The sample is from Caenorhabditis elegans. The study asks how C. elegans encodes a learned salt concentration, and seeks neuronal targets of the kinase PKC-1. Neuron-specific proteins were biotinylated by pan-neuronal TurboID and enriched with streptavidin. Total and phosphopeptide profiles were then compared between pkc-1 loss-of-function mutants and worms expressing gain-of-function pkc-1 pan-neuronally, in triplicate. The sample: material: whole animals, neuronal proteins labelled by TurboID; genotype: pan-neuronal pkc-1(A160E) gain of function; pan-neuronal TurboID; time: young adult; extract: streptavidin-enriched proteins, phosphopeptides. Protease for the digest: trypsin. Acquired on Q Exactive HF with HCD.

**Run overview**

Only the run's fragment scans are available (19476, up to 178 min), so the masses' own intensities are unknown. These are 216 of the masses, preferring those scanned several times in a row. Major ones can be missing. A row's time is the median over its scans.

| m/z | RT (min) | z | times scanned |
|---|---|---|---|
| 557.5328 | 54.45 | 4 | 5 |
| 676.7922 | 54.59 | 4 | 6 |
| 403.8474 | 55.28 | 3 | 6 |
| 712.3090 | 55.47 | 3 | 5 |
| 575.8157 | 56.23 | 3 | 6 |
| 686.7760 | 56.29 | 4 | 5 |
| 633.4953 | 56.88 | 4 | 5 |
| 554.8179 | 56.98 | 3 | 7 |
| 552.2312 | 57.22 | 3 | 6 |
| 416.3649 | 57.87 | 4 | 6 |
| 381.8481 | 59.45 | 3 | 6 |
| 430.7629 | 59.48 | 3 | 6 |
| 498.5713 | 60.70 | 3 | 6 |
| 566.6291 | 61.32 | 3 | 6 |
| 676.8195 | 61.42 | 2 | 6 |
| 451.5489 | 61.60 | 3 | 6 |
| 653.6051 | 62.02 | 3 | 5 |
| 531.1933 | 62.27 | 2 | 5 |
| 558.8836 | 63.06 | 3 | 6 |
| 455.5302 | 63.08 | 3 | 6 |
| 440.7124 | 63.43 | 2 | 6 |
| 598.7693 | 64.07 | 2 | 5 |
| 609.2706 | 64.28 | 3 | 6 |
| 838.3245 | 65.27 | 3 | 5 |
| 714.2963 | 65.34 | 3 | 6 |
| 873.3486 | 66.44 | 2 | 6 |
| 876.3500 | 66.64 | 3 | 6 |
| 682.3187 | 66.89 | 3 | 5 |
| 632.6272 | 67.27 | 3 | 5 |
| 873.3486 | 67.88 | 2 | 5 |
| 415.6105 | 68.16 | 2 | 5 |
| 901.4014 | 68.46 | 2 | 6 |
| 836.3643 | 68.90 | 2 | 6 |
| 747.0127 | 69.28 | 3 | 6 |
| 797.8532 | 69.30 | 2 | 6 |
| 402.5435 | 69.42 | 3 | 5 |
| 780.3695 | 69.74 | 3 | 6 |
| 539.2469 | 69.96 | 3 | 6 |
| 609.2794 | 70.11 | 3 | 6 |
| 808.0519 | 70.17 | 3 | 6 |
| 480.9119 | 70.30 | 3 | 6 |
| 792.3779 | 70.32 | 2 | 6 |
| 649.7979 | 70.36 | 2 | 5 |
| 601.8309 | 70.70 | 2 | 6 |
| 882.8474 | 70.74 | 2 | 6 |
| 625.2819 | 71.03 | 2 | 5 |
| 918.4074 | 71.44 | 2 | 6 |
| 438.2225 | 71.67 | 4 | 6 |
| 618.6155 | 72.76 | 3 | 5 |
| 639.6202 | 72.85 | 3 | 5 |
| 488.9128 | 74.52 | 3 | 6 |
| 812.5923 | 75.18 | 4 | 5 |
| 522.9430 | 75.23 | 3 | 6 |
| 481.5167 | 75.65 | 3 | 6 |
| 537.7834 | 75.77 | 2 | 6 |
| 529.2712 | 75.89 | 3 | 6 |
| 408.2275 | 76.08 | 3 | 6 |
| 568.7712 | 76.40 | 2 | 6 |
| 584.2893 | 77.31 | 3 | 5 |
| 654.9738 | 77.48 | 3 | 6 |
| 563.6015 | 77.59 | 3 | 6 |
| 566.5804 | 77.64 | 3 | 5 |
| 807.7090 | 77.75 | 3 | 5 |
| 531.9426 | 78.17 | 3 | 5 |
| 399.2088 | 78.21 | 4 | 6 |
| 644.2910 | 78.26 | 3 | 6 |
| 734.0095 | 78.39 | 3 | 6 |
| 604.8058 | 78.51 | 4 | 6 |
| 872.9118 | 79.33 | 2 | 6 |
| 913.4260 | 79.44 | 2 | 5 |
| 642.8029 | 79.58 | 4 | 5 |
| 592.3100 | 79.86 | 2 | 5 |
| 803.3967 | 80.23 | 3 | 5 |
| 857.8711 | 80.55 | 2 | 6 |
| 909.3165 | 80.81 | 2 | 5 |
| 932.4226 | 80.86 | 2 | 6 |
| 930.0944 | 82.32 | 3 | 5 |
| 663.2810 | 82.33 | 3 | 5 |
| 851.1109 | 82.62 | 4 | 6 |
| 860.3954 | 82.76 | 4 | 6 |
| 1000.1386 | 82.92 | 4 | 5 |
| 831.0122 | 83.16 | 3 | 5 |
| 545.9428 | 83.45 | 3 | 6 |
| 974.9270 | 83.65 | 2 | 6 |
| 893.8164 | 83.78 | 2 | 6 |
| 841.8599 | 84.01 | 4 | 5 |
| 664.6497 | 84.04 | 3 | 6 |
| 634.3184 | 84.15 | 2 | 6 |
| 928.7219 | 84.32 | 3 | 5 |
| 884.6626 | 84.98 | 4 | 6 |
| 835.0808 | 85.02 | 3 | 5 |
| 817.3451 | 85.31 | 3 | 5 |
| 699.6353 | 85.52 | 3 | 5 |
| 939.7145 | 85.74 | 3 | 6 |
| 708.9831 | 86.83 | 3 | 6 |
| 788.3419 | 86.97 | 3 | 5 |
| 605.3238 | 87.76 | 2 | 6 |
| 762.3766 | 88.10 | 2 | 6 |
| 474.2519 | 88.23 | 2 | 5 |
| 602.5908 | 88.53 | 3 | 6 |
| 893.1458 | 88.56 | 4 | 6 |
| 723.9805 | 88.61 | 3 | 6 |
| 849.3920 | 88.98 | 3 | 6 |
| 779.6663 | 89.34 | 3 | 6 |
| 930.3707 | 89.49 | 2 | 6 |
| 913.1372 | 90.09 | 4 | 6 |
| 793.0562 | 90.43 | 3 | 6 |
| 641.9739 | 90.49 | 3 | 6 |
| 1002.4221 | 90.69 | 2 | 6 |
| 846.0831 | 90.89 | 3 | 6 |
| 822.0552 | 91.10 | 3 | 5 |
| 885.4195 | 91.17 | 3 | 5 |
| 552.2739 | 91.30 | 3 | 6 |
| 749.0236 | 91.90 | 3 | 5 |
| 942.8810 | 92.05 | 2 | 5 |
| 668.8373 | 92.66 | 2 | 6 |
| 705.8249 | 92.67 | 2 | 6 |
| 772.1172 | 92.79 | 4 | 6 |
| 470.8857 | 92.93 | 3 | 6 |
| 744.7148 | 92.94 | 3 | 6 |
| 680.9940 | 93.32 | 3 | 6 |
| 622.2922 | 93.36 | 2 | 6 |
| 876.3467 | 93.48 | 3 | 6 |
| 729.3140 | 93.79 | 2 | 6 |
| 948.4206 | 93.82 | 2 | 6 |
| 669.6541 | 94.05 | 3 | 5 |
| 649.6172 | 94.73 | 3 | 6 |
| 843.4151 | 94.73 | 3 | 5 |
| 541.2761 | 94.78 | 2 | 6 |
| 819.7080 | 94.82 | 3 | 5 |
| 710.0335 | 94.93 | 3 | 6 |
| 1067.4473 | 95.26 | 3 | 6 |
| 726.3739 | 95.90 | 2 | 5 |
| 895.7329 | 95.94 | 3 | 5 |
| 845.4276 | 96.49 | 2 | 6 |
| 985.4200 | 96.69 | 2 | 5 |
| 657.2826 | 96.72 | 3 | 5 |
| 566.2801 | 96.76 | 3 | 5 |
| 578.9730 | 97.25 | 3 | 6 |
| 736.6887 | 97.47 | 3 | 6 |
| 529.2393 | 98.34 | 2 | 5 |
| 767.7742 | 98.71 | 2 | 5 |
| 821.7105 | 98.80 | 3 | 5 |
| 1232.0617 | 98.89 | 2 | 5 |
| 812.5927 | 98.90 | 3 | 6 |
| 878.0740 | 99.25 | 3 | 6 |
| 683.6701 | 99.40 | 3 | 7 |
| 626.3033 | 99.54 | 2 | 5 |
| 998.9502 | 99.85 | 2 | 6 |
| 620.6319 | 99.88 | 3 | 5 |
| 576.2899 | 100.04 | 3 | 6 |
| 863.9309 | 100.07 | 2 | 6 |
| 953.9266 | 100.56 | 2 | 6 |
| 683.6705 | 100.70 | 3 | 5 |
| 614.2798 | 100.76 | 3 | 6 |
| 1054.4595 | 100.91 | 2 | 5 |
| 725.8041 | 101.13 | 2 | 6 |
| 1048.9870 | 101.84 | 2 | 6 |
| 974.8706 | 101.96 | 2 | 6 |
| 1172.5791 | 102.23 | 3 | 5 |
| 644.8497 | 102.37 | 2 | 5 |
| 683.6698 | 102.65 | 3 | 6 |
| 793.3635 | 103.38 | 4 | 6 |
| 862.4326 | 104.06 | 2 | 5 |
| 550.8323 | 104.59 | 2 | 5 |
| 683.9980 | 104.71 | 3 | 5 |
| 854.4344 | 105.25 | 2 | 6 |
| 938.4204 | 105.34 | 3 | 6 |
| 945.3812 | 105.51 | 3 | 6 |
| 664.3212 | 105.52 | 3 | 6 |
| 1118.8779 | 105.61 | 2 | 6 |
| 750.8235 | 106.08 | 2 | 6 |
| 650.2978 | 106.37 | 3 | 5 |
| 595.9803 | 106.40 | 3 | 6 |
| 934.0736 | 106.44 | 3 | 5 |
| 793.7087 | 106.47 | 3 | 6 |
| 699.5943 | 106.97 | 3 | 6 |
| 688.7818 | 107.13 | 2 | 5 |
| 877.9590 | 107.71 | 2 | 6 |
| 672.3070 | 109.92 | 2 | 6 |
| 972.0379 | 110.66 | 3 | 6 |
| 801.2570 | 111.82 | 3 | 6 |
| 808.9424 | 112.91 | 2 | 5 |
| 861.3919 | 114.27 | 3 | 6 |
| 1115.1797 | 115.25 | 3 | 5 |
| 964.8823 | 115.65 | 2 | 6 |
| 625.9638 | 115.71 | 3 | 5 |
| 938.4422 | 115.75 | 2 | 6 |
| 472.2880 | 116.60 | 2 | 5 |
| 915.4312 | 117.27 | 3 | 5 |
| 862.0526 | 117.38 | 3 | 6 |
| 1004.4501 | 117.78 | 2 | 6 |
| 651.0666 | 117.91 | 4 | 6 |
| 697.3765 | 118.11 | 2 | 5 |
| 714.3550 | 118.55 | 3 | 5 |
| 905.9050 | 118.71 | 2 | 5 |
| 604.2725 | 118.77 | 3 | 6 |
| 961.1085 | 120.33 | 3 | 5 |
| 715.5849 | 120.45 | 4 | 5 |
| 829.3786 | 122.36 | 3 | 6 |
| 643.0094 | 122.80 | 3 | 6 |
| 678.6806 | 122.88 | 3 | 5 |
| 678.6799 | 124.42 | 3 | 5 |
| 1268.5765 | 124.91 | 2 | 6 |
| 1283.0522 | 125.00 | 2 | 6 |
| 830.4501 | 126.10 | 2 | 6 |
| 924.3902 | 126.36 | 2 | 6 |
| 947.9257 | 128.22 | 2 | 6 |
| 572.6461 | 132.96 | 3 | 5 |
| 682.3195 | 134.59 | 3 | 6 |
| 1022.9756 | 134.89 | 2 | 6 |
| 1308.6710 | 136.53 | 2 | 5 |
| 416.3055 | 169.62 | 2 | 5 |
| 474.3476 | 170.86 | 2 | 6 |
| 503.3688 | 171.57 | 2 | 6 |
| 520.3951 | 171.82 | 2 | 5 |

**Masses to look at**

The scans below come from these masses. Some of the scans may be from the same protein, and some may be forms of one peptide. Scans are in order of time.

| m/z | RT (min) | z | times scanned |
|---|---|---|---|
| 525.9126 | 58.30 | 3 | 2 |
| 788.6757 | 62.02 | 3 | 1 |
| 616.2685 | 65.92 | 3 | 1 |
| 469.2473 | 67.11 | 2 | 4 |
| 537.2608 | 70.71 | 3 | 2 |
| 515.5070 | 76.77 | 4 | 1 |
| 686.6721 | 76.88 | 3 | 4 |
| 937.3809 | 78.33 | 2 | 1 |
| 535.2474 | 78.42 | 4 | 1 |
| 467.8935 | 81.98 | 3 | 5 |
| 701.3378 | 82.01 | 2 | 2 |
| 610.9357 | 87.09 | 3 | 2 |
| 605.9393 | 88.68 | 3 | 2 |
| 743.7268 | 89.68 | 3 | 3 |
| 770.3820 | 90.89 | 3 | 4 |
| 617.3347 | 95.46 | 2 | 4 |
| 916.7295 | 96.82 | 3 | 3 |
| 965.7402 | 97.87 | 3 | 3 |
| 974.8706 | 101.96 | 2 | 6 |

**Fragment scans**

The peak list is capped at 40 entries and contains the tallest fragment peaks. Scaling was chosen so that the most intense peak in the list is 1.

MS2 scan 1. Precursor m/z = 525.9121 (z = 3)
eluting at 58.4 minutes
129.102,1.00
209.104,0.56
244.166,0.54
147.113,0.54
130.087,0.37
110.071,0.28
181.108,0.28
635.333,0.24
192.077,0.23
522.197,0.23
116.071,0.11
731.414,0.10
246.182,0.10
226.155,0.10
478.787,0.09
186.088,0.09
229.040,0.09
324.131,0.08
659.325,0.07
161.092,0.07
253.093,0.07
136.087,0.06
Proposed peptide: AHDES[Phospho]PKQM[Oxidation]PLVK
Posterior probability: 95%
Alternative assignments: none in contention
Protein: Transmembrane protein (CELE_Y37H2A.14, A5PEY0)
Marked peaks:
110.071  imm(H)
129.102  y1-H2O
130.087  y1-NH3
147.113  y1
181.108  a2
209.104  b2
226.155  internal-PK
246.182  y2
253.093  internal-HD
324.131  b3
478.787  y8^2+
522.197  b5-H3PO4
635.333  y11-H3PO4^2+
731.414  y6

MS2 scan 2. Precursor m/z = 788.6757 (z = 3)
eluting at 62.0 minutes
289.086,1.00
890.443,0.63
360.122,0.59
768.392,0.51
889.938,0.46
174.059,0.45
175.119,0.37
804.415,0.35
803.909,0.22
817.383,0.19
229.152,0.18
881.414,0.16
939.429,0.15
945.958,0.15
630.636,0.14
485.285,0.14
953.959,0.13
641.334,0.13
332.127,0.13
Proposed peptide: [Acetyl]-MDAQGDAGAQGGSQGGPRPS[Phospho]NKR
Posterior probability: 45%
Alternative assignments: [Acetyl]-MDAQGDAGAQGGS[Phospho]QGGPRPSNKR, probability 45%
Too few site-determining ions to place the modification firmly.
Protein: Synaptobrevin-1 (snb-1, O02495)
Marked peaks for the first candidate:
174.059  b1
175.119  y1
289.086  b2
332.127  a3
360.122  b3
768.392  y16-H3PO4^2+
803.909  y17-H3PO4^2+
804.415  y17-H3PO4^2+ iso1
817.383  y16^2+
889.938  y19-H3PO4^2+
890.443  y19-H3PO4^2+ iso1
953.959  y20-H3PO4^2+

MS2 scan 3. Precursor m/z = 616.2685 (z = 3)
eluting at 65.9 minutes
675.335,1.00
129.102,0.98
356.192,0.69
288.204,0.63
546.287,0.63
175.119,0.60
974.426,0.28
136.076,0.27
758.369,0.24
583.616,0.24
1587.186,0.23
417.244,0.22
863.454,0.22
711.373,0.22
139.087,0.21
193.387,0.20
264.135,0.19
Proposed peptide: RKES[Phospho]LDSEM[Oxidation]EEEIR
Posterior probability: 90%
Alternative assignments: none in contention
Protein: Serine/threonine-protein kinase cst-1 (cst-1, Q9NB31)
Marked peaks:
175.119  y1
288.204  y2
356.192  b6-H3PO4^2+
417.244  y3
546.287  y4
583.616  precursor-H3PO4^3+
675.335  y5
711.373  b6-H3PO4
758.369  y6-CH4SO

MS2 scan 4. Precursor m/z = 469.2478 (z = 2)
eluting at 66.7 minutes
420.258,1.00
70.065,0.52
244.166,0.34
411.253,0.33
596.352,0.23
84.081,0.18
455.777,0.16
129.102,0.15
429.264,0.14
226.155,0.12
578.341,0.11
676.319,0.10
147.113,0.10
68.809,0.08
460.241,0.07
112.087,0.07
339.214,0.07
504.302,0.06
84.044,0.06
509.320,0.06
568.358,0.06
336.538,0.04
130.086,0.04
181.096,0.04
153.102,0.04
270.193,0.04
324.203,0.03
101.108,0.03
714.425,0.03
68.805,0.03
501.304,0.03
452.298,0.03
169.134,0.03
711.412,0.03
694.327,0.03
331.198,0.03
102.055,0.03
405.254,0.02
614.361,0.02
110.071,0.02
Proposed peptide: RIS[Phospho]LGSPK
Posterior probability: 99%
Alternative assignments: none in contention
Protein: Enoyl reductase (ER) domain-containing protein (CELE_ZK829.7, Q23624)
Marked peaks:
70.065  imm(P)
84.081  imm(K-NH3)
101.108  imm(K)
112.087  imm(R-NH3)
129.102  y1-H2O
130.086  y1-NH3
147.113  y1
226.155  y2-H2O
244.166  y2
270.193  b2
331.198  y3
339.214  b3-H3PO4
420.258  precursor-H3PO4^2+
452.298  b4-H3PO4
460.241  precursor-H2O^2+
501.304  y5
509.320  b5-H3PO4
596.352  b6-H3PO4
676.319  b6-H2O
694.327  b6

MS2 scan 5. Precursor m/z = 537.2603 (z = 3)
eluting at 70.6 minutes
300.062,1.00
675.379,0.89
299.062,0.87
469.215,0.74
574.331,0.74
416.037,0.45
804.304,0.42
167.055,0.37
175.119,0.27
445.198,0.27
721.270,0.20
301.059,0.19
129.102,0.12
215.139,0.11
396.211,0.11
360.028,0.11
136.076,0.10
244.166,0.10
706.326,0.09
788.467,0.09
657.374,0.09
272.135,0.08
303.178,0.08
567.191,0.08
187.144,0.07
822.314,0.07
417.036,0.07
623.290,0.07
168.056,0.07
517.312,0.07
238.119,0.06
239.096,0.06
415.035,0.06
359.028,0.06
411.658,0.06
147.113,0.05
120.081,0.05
Proposed peptide: RDS[Phospho]QPGTITGTIQR
Posterior probability: 99%
Alternative assignments: none in contention
Protein: Sun domain-containing protein 1 (sun-1, Q20924)
Marked peaks:
175.119  y1
187.144  internal-TI-CO
215.139  internal-TI
272.135  b2
303.178  y2
411.658  b7^2+
469.215  b4-H3PO4
517.312  y4
567.191  b4
574.331  y5
623.290  b6-H3PO4
657.374  y6-H2O
675.379  y6
721.270  b6
788.467  y7
804.304  b7-H2O
822.314  b7

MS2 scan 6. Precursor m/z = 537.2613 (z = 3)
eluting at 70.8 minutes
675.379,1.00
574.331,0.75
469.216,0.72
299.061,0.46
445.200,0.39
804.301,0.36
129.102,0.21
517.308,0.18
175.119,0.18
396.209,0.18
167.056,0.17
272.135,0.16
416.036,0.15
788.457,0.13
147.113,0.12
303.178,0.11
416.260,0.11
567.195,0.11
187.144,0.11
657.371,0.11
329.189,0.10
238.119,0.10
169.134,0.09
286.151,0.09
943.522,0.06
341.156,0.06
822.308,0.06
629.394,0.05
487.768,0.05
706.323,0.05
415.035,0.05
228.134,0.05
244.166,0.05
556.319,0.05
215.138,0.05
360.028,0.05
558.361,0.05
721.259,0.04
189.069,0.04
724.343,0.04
The same precursor as scan 5 and at about the same time. Shared peaks include scan 5's b6, b7, y1, y2, y4, y5, y6 and y7.
Proposed peptide: RDS[Phospho]QPGTITGTIQR
Posterior probability: 99%
Alternative assignments: none in contention
Protein: Sun domain-containing protein 1 (sun-1, Q20924)
Marked peaks:
175.119  y1
187.144  internal-TI-CO
215.138  internal-TI
272.135  b2
286.151  y2-NH3
303.178  y2
329.189  y6-H2O^2+
341.156  b3-H3PO4
416.260  y3
469.216  b4-H3PO4
517.308  y4
556.319  y5-H2O
567.195  b4
574.331  y5
657.371  y6-H2O
675.379  y6
721.259  b6
724.343  b7-H3PO4
788.457  y7
804.301  b7-H2O
822.308  b7

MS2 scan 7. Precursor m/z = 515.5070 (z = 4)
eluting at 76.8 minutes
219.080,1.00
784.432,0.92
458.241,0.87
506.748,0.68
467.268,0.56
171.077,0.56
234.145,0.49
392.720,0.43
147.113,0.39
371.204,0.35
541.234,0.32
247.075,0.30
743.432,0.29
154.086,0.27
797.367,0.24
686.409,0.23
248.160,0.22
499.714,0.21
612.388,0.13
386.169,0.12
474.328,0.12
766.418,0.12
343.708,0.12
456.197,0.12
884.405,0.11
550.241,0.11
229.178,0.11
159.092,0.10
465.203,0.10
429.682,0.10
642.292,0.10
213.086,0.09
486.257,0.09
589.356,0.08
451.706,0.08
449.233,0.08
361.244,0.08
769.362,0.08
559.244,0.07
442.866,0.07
Proposed peptide: NRS[Phospho]PVHSASTPTGPDLLTK picked at isotope +1
Posterior probability: 95%
Alternative assignments: none in contention
Protein: Rab GTPase-activating protein tbc-11 (tbc-11, H2KZZ6)
Marked peaks:
147.113  y1
248.160  y2
343.708  y6^2+
361.244  y3
386.169  b6^2+
429.682  b7^2+
456.197  b8-H2O^2+
465.203  b8^2+
474.328  y4
499.714  b9-H2O^2+
550.241  b10-H2O^2+
559.244  b10^2+
589.356  y5
686.409  y6
743.432  y7

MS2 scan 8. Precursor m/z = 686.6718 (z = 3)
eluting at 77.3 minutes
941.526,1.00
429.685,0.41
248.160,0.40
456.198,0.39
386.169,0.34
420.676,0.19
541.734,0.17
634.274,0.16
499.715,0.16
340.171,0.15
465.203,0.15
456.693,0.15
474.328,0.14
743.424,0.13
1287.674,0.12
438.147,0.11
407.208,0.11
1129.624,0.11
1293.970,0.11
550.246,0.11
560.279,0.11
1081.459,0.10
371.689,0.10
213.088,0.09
Proposed peptide: NRS[Phospho]PVHSASTPTGPDLLTK
Posterior probability: 99%
Alternative assignments: none in contention
Protein: Rab GTPase-activating protein tbc-11 (tbc-11, H2KZZ6)
Marked peaks:
213.088  internal-PD
248.160  y2
340.171  b3-H3PO4
386.169  b6^2+
420.676  b7-H2O^2+
429.685  b7^2+
438.147  b3
456.198  b8-H2O^2+
456.693  b8-NH3^2+
465.203  b8^2+
474.328  y4
499.715  b9-H2O^2+
550.246  b10-H2O^2+
634.274  b5
743.424  y7
941.526  y9
1129.624  y11
1287.674  y13

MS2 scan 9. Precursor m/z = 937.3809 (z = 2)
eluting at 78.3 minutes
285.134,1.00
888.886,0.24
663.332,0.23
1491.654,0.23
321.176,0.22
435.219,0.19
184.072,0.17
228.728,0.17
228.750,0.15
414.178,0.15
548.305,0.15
Proposed peptide: FHESADDS[Phospho]EIDLNSSK
Posterior probability: 45%
Alternative assignments: FHES[Phospho]ADDSEIDLNSSK, probability 45%
Too few site-determining ions to place the modification firmly.
Protein: Sun domain-containing protein 1 (sun-1, Q20924)
Marked peaks for the first candidate:
285.134  b2
321.176  y3
414.178  b3
435.219  y4
548.305  y5
663.332  y6
1491.654  y14-H3PO4

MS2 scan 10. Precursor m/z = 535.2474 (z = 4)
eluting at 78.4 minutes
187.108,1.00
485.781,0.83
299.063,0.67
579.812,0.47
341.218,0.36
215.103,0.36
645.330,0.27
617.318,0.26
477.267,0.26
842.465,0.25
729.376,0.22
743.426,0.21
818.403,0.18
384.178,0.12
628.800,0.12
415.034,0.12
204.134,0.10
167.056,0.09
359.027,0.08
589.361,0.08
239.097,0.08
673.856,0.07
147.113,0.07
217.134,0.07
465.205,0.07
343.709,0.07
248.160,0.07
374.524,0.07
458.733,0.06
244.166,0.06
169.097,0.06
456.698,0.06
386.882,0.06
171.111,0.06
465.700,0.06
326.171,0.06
Proposed peptide: NRS[Phospho]PVHSAST[Phospho]PTGPDLLTK
Posterior probability: 35%
Alternative assignments: NRS[Phospho]PVHSAS[Phospho]TPTGPDLLTK, probability 15%; NRSPVHS[Phospho]AST[Phospho]PTGPDLLTK, probability 10%; NRS[Phospho]PVHS[Phospho]ASTPTGPDLLTK, probability 5%; another sequence or form, probability 35%
Too few site-determining ions to place the modification firmly.
Protein: Rab GTPase-activating protein tbc-11 (tbc-11, H2KZZ6), if the peptide is right
Marked peaks for the first candidate:
147.113  y1
248.160  y2
343.709  y6^2+
456.698  b8-NH3^2+
465.205  b8^2+
589.361  y5
743.426  y7

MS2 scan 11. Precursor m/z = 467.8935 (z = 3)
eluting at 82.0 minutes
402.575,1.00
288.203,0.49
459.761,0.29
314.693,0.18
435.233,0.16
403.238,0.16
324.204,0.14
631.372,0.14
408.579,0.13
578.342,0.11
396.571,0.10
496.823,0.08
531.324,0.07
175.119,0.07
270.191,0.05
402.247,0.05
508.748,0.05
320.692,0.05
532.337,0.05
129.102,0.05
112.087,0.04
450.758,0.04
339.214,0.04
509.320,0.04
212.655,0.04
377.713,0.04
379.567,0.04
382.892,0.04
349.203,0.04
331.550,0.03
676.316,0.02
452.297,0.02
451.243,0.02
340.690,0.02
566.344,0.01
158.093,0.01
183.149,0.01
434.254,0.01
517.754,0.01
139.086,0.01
Proposed peptide: RIS[Phospho]LGS[Phospho]PKDLR
Posterior probability: 99%
Alternative assignments: none in contention
Protein: Enoyl reductase (ER) domain-containing protein (CELE_ZK829.7, Q23624)
Marked peaks:
112.087  imm(R-NH3)
158.093  y1-NH3
175.119  y1
270.191  b2
288.203  y2
314.693  y5^2+
339.214  b3-H3PO4
349.203  y6-H3PO4^2+
377.713  y7-H3PO4^2+
434.254  y8-H3PO4^2+
435.233  precursor-H3PO4^3+
452.297  b4-H3PO4
508.748  b9-H3PO4^2+
509.320  b5-H3PO4
517.754  y9-H3PO4^2+
531.324  y4
676.316  b6-H3PO4

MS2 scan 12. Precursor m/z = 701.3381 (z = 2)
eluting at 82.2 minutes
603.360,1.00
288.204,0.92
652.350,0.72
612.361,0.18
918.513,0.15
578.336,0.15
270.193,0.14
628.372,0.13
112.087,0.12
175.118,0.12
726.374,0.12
The same neutral mass as scan 11, in a different charge state and at about the same time. Recurring here: that scan's b2, y1 and y2.
Proposed peptide: RIS[Phospho]LGS[Phospho]PKDLR
Posterior probability: 90%
Alternative assignments: none in contention
Protein: Enoyl reductase (ER) domain-containing protein (CELE_ZK829.7, Q23624)
Marked peaks:
112.087  imm(R-NH3)
175.118  y1
270.193  b2
288.204  y2
628.372  y5
652.350  precursor-H3PO4^2+

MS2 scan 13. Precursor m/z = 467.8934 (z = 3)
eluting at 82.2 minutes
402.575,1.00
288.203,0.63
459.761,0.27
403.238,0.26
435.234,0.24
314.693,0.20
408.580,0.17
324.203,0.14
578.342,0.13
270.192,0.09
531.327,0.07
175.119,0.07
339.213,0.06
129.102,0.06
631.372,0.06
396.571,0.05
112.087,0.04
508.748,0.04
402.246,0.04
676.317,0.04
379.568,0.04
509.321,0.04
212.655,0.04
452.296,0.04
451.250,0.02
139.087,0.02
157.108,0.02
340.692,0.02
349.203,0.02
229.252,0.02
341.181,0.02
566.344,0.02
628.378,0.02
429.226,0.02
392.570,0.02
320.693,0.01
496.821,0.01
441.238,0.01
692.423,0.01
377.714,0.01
The same precursor as scan 11 and at about the same time. Shared peaks include scan 11's b2, y1, y2, y4 and y5^2+.
Proposed peptide: RIS[Phospho]LGS[Phospho]PKDLR
Posterior probability: 99%
Alternative assignments: none in contention
Protein: Enoyl reductase (ER) domain-containing protein (CELE_ZK829.7, Q23624)
Marked peaks:
112.087  imm(R-NH3)
157.108  y1-H2O
175.119  y1
270.192  b2
288.203  y2
314.693  y5^2+
339.213  b3-H3PO4
341.181  internal-PKD
349.203  y6-H3PO4^2+
377.714  y7-H3PO4^2+
435.234  precursor-H3PO4^3+
452.296  b4-H3PO4
508.748  b9-H3PO4^2+
509.321  b5-H3PO4
531.327  y4
628.378  y5
676.317  b6-H3PO4

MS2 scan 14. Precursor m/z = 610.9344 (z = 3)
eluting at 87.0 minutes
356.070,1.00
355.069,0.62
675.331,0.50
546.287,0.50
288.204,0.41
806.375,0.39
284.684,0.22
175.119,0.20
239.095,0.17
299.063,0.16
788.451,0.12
Proposed peptide: RKES[Phospho]LDSEMEEEIR
Posterior probability: 50%
Alternative assignments: RKESLDS[Phospho]EMEEEIR, probability 40%
Too few site-determining ions to place the modification firmly.
Protein: Serine/threonine-protein kinase cst-1 (cst-1, Q9NB31)
Marked peaks for the first candidate:
175.119  y1
288.204  y2
546.287  y4
675.331  y5
806.375  y6

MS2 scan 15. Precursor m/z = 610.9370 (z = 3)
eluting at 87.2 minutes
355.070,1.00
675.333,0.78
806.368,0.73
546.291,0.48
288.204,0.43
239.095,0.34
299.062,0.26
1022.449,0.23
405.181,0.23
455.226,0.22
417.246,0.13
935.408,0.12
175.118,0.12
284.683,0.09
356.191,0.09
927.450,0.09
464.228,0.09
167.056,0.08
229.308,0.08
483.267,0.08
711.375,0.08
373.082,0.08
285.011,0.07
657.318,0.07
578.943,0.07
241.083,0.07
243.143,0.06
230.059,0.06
Against scan 3, the neutral mass is about 15.99 Da lighter. Recurring here: scan 3's y1, y2, y3, y4 and y5.
Proposed peptide: RKES[Phospho]LDSEMEEEIR
Posterior probability: 99%
Alternative assignments: none in contention
Protein: Serine/threonine-protein kinase cst-1 (cst-1, Q9NB31)
Marked peaks:
175.118  y1
288.204  y2
356.191  b6-H3PO4^2+
405.181  b6^2+
417.246  y3
464.228  b8-H3PO4^2+
483.267  b4-H3PO4
546.291  y4
657.318  y5-H2O
675.333  y5
711.375  b6-H3PO4
806.368  y6
927.450  b8-H3PO4
935.408  y7
1022.449  y8

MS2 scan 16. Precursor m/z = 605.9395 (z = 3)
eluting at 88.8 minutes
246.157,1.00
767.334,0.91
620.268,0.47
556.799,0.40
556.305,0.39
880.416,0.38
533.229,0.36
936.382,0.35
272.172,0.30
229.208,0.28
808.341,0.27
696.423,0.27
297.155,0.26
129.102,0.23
Proposed peptide: RQSTS[Phospho]PAQLFSGDDAR
Posterior probability: 65%
Alternative assignments: RQS[Phospho]TSPAQLFSGDDAR, probability 15%; RQST[Phospho]SPAQLFSGDDAR, probability 10%
Too few site-determining ions to place the modification firmly.
Protein: G_PROTEIN_RECEP_F1_2 domain-containing protein (CELE_D1079.1, A0A3P6MYD2)
Marked peaks for the first candidate:
246.157  y2
297.155  internal-PAQ
533.229  y5
620.268  y6
767.334  y7
808.341  b7
880.416  y8
936.382  b8

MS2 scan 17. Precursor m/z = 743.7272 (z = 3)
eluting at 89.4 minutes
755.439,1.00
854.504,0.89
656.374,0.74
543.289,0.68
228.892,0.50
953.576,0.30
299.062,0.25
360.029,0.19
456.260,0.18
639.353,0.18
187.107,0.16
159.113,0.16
Proposed peptide: SVSTHTAKS[Phospho]PSLVVVISPSPR
Posterior probability: 50%
Alternative assignments: SVS[Phospho]THTAKSPSLVVVISPSPR, probability 10%; SVSTHTAKSPS[Phospho]LVVVISPSPR, probability 10%; SVST[Phospho]HTAKSPSLVVVISPSPR, probability 5%; another sequence or form, probability 25%
Too few site-determining ions to place the modification firmly.
Protein: SPerm CHromatin enriched (spch-1, Q17626), if the peptide is right
Marked peaks for the first candidate:
159.113  a2
187.107  b2
456.260  y4
543.289  y5
639.353  y6-NH3
656.374  y6
755.439  y7
854.504  y8
953.576  y9

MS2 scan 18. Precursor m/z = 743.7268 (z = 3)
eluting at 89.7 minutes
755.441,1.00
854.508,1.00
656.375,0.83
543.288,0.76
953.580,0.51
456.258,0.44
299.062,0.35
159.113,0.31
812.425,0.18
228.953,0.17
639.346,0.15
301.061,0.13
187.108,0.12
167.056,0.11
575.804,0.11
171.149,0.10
Proposed peptide: SVSTHTAKS[Phospho]PSLVVVISPSPR
Posterior probability: 75%
Alternative assignments: SVSTHTAKSPS[Phospho]LVVVISPSPR, probability 10%; another sequence or form, probability 15%
Too few site-determining ions to place the modification firmly.
Protein: SPerm CHromatin enriched (spch-1, Q17626)
Marked peaks for the first candidate:
159.113  a2
187.108  b2
456.258  y4
543.288  y5
639.346  y6-NH3
656.375  y6
755.441  y7
812.425  b8
854.508  y8
953.580  y9

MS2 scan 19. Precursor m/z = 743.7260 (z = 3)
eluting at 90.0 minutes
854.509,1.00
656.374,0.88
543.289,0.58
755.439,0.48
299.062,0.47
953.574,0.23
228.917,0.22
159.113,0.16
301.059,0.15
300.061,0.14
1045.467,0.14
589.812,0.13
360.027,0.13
Proposed peptide: SVSTHTAKS[Phospho]PSLVVVISPSPR
Posterior probability: 45%
Alternative assignments: S[Phospho]VSTHTAKSPSLVVVISPSPR, probability 15%; SVS[Phospho]THTAKSPSLVVVISPSPR, probability 10%; SVST[Phospho]HTAKSPSLVVVISPSPR, probability 5%; another sequence or form, probability 25%
Too few site-determining ions to place the modification firmly.
Protein: SPerm CHromatin enriched (spch-1, Q17626), if the peptide is right
Marked peaks for the first candidate:
159.113  a2
543.289  y5
589.812  b12-H3PO4^2+
656.374  y6
755.439  y7
854.509  y8
953.574  y9

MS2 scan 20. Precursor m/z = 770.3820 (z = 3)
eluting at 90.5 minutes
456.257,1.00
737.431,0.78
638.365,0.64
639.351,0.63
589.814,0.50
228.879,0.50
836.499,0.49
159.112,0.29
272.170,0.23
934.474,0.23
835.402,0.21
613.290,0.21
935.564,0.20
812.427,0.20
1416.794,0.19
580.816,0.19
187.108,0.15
Proposed peptide: SVSTHTAKS[Phospho]PSLVVVIS[Phospho]PSPR
Posterior probability: 70%
Alternative assignments: SVSTHTAKSPS[Phospho]LVVVIS[Phospho]PSPR, probability 15%; another sequence or form, probability 15%
Too few site-determining ions to place the modification firmly.
Protein: SPerm CHromatin enriched (spch-1, Q17626)
Marked peaks for the first candidate:
159.112  a2
187.108  b2
272.170  y2
456.257  y4
589.814  b12-H3PO4^2+
613.290  b6
638.365  y6-H3PO4
639.351  b13-H3PO4^2+
737.431  y7-H3PO4
812.427  b8
835.402  y7
836.499  y8-H3PO4
934.474  y8
935.564  y9-H3PO4

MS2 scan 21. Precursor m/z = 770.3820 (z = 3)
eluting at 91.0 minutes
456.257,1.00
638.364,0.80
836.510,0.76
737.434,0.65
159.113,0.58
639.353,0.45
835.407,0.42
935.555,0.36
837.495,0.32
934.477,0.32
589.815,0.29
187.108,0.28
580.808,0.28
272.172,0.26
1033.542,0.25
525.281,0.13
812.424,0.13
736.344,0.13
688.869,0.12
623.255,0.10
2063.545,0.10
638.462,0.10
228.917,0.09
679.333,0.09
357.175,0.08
Proposed peptide: SVSTHTAKS[Phospho]PSLVVVIS[Phospho]PSPR
Posterior probability: 80%
Alternative assignments: another sequence or form, probability 20%
Protein: SPerm CHromatin enriched (spch-1, Q17626), if the peptide is right
Marked peaks:
159.113  a2
187.108  b2
272.172  y2
357.175  b4-H2O
456.257  y4
525.281  y5-H3PO4
589.815  b12-H3PO4^2+
623.255  y5
638.364  y6-H3PO4
639.353  b13-H3PO4^2+
679.333  b13-H2O^2+
736.344  y6
737.434  y7-H3PO4
812.424  b8
835.407  y7
934.477  y8
1033.542  y9

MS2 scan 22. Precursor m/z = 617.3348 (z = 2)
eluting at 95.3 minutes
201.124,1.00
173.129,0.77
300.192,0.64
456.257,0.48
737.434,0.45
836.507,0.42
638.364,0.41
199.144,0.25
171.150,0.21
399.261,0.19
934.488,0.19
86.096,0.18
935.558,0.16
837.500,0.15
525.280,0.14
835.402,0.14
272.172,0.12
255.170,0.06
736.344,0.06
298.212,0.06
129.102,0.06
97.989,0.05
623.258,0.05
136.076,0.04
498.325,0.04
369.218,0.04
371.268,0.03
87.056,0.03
Proposed peptide: SLVVVIS[Phospho]PSPR
Posterior probability: 98%
Alternative assignments: none in contention
Protein: SPerm CHromatin enriched (spch-1, Q17626)
Marked peaks:
86.096  imm(L/I)
171.150  internal-VV-CO
173.129  a2
199.144  internal-VV
201.124  b2
272.172  y2
298.212  internal-VVV
300.192  b3
369.218  y7-H3PO4^2+
371.268  a4
399.261  b4
456.257  y4
498.325  b5
525.280  y5-H3PO4
623.258  y5
638.364  y6-H3PO4
736.344  y6
737.434  y7-H3PO4
835.402  y7
836.507  y8-H3PO4
934.488  y8
935.558  y9-H3PO4

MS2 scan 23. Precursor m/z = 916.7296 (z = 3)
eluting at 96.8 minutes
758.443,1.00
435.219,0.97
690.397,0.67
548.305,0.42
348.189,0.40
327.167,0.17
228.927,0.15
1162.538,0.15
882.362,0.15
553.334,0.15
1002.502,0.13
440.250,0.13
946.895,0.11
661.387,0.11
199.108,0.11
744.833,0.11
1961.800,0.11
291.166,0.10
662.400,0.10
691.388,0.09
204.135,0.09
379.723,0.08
Proposed peptide: PTQLLHPT[Phospho]GDDESDC[Carbamidomethyl]DEPLLSGSGK
Posterior probability: 60%
Alternative assignments: PTQLLHPTGDDES[Phospho]DC[Carbamidomethyl]DEPLLSGSGK, probability 35%
Too few site-determining ions to place the modification firmly.
Protein: Rab GTPase-activating protein tbc-11 (tbc-11, H2KZZ6)
Marked peaks for the first candidate:
199.108  b2
204.135  y2
291.166  y3
327.167  b3
348.189  y4
379.723  y8^2+
435.219  y5
440.250  b4
548.305  y6
553.334  b5
661.387  y7
662.400  a6
690.397  b6
744.833  b14-H3PO4^2+
758.443  y8
882.362  b16-H3PO4^2+
946.895  b17-H3PO4^2+
1002.502  y10
1162.538  y11

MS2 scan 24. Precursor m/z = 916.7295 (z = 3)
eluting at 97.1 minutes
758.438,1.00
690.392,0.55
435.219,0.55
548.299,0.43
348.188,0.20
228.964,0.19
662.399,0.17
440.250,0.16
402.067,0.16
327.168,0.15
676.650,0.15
Proposed peptide: PTQLLHPTGDDES[Phospho]DC[Carbamidomethyl]DEPLLSGSGK
Posterior probability: 45%
Alternative assignments: PTQLLHPT[Phospho]GDDESDC[Carbamidomethyl]DEPLLSGSGK, probability 45%
Too few site-determining ions to place the modification firmly.
Protein: Rab GTPase-activating protein tbc-11 (tbc-11, H2KZZ6)
Marked peaks for the first candidate:
327.168  b3
348.188  y4
435.219  y5
440.250  b4
548.299  y6
662.399  a6
690.392  b6
758.438  y8

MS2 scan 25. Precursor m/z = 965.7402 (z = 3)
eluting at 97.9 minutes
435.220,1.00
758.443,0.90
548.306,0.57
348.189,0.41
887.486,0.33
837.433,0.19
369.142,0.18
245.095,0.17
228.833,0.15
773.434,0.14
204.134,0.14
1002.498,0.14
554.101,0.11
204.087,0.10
Proposed peptide: M[Oxidation]PTQLLHPTGDDES[Phospho]DC[Carbamidomethyl]DEPLLSGSGK
Posterior probability: 55%
Alternative assignments: M[Oxidation]PTQLLHPT[Phospho]GDDESDC[Carbamidomethyl]DEPLLSGSGK, probability 35%; another sequence or form, probability 10%
Too few site-determining ions to place the modification firmly.
Protein: Rab GTPase-activating protein tbc-11 (tbc-11, H2KZZ6)
Marked peaks for the first candidate:
204.134  y2
245.095  b2
348.189  y4
435.220  y5
548.306  y6
758.443  y8
773.434  b7-CH4SO
837.433  b7
887.486  y9

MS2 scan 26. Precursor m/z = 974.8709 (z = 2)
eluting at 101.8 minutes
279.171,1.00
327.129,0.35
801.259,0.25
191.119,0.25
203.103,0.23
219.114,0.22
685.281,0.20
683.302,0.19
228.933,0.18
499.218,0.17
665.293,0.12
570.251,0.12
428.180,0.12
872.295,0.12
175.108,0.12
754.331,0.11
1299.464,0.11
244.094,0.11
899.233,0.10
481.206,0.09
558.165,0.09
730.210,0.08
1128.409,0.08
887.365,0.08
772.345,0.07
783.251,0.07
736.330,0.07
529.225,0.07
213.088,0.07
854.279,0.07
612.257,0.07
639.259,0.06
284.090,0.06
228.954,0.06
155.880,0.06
Proposed peptide: TTPDNTAADS[Phospho]DEEGDAFL
Posterior probability: 85%
Alternative assignments: another sequence or form, probability 15%
Protein: Diacylglycerol kinase (dgk-1, Q17860)
Marked peaks:
175.108  a2
203.103  b2
244.094  internal-GDA
279.171  y2
327.129  internal-PDN
428.180  internal-TPDN
529.225  b5
570.251  internal-PDNTAA
612.257  b6-H2O
683.302  b7-H2O
754.331  b8-H2O
772.345  b8
887.365  b9

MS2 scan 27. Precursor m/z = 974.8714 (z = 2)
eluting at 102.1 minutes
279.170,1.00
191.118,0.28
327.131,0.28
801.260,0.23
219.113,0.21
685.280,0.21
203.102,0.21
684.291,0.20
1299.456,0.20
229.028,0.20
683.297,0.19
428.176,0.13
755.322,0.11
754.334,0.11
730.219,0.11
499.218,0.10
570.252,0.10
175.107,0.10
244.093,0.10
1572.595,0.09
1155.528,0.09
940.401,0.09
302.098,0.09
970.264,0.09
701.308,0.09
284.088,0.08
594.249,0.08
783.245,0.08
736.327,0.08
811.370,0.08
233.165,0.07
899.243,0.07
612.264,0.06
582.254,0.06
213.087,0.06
Proposed peptide: TTPDNTAADS[Phospho]DEEGDAFL
Posterior probability: 50%
Alternative assignments: TTPDNT[Phospho]AADSDEEGDAFL, probability 5%; another sequence or form, probability 45%
Too few site-determining ions to place the modification firmly.
Protein: Diacylglycerol kinase (dgk-1, Q17860), if the peptide is right
Marked peaks for the first candidate:
175.107  a2
191.118  internal-AF-CO
203.102  b2
213.087  internal-PD
219.113  internal-AF
244.093  internal-GDA
279.170  y2
284.088  internal-EGD-H2O
302.098  internal-EGD
327.131  internal-PDN
428.176  internal-TPDN
499.218  internal-PDNTA
570.252  internal-PDNTAA
612.264  b6-H2O
683.297  b7-H2O
684.291  b7-NH3
701.308  b7
754.334  b8-H2O
755.322  b8-NH3
1572.595  b16-H3PO4

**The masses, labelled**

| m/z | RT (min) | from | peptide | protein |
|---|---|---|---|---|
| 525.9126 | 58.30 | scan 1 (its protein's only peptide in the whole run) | AHDES[Phospho]PKQM[Oxidation]PLVK | Transmembrane protein (A5PEY0) (rests on one peptide) |
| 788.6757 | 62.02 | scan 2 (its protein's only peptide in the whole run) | [Acetyl]-MDAQGDAGAQGGSQGGPRPS[Phospho]NKR (site uncertain) | snb-1 (rests on one peptide) |
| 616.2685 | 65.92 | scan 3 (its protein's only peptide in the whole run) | RKES[Phospho]LDSEM[Oxidation]EEEIR | cst-1 (rests on one peptide) |
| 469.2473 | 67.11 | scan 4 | RIS[Phospho]LGSPK | Enoyl reductase (ER) domain-containing protein (Q23624) |
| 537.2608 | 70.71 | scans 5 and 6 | RDS[Phospho]QPGTITGTIQR | sun-1 |
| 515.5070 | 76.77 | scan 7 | NRS[Phospho]PVHSASTPTGPDLLTK picked at isotope +1 | tbc-11 |
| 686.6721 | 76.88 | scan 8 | NRS[Phospho]PVHSASTPTGPDLLTK | tbc-11 |
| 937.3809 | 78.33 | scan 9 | FHESADDS[Phospho]EIDLNSSK (site uncertain) | sun-1 |
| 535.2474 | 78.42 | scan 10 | NRS[Phospho]PVHSAST[Phospho]PTGPDLLTK (only a guess) | tbc-11, if the peptide is right |
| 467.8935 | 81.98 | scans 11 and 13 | RIS[Phospho]LGS[Phospho]PKDLR | Enoyl reductase (ER) domain-containing protein (Q23624) |
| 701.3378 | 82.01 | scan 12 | RIS[Phospho]LGS[Phospho]PKDLR | Enoyl reductase (ER) domain-containing protein (Q23624) |
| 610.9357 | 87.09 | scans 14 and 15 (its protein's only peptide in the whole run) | RKES[Phospho]LDSEMEEEIR | cst-1 (rests on one peptide) |
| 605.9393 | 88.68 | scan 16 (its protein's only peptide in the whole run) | RQSTS[Phospho]PAQLFSGDDAR (site uncertain) | G_PROTEIN_RECEP_F1_2 domain-containing protein (A0A3P6MYD2) (rests on one peptide) |
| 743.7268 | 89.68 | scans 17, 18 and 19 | SVSTHTAKS[Phospho]PSLVVVISPSPR (site uncertain) | spch-1 |
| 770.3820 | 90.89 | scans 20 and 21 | SVSTHTAKS[Phospho]PSLVVVIS[Phospho]PSPR (uncertain) | spch-1, if the peptide is right |
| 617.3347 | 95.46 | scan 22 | SLVVVIS[Phospho]PSPR | spch-1 |
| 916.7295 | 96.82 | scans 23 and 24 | PTQLLHPT[Phospho]GDDESDC[Carbamidomethyl]DEPLLSGSGK (site uncertain) | tbc-11 |
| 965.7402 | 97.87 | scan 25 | M[Oxidation]PTQLLHPTGDDES[Phospho]DC[Carbamidomethyl]DEPLLSGSGK (site uncertain) | tbc-11 |
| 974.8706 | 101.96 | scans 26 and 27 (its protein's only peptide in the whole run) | TTPDNTAADS[Phospho]DEEGDAFL | dgk-1 (rests on one peptide) |

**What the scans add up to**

- Scans 4, 11, 12 and 13: 2 peptides of Enoyl reductase (ER) domain-containing protein (CELE_ZK829.7, Q23624). These scans cover residues 7-17 of its 372 residues.
- Scans 5, 6 and 9: 2 peptides of Sun domain-containing protein 1 (sun-1, Q20924). These scans cover residues 41-70 of its 473 residues.
- Scans 7, 8, 23, 24 and 25: 3 peptides of Rab GTPase-activating protein tbc-11 (tbc-11, H2KZZ6). These scans cover residues 360-385 and 842-860 of its 934 residues. Scan 10 may belong here too.
- Scans 18, 20 and 22: 2 peptides of SPerm CHromatin enriched (spch-1, Q17626). These scans cover residues 60-80 of its 197 residues. Scans 17, 19 and 21 may belong here too.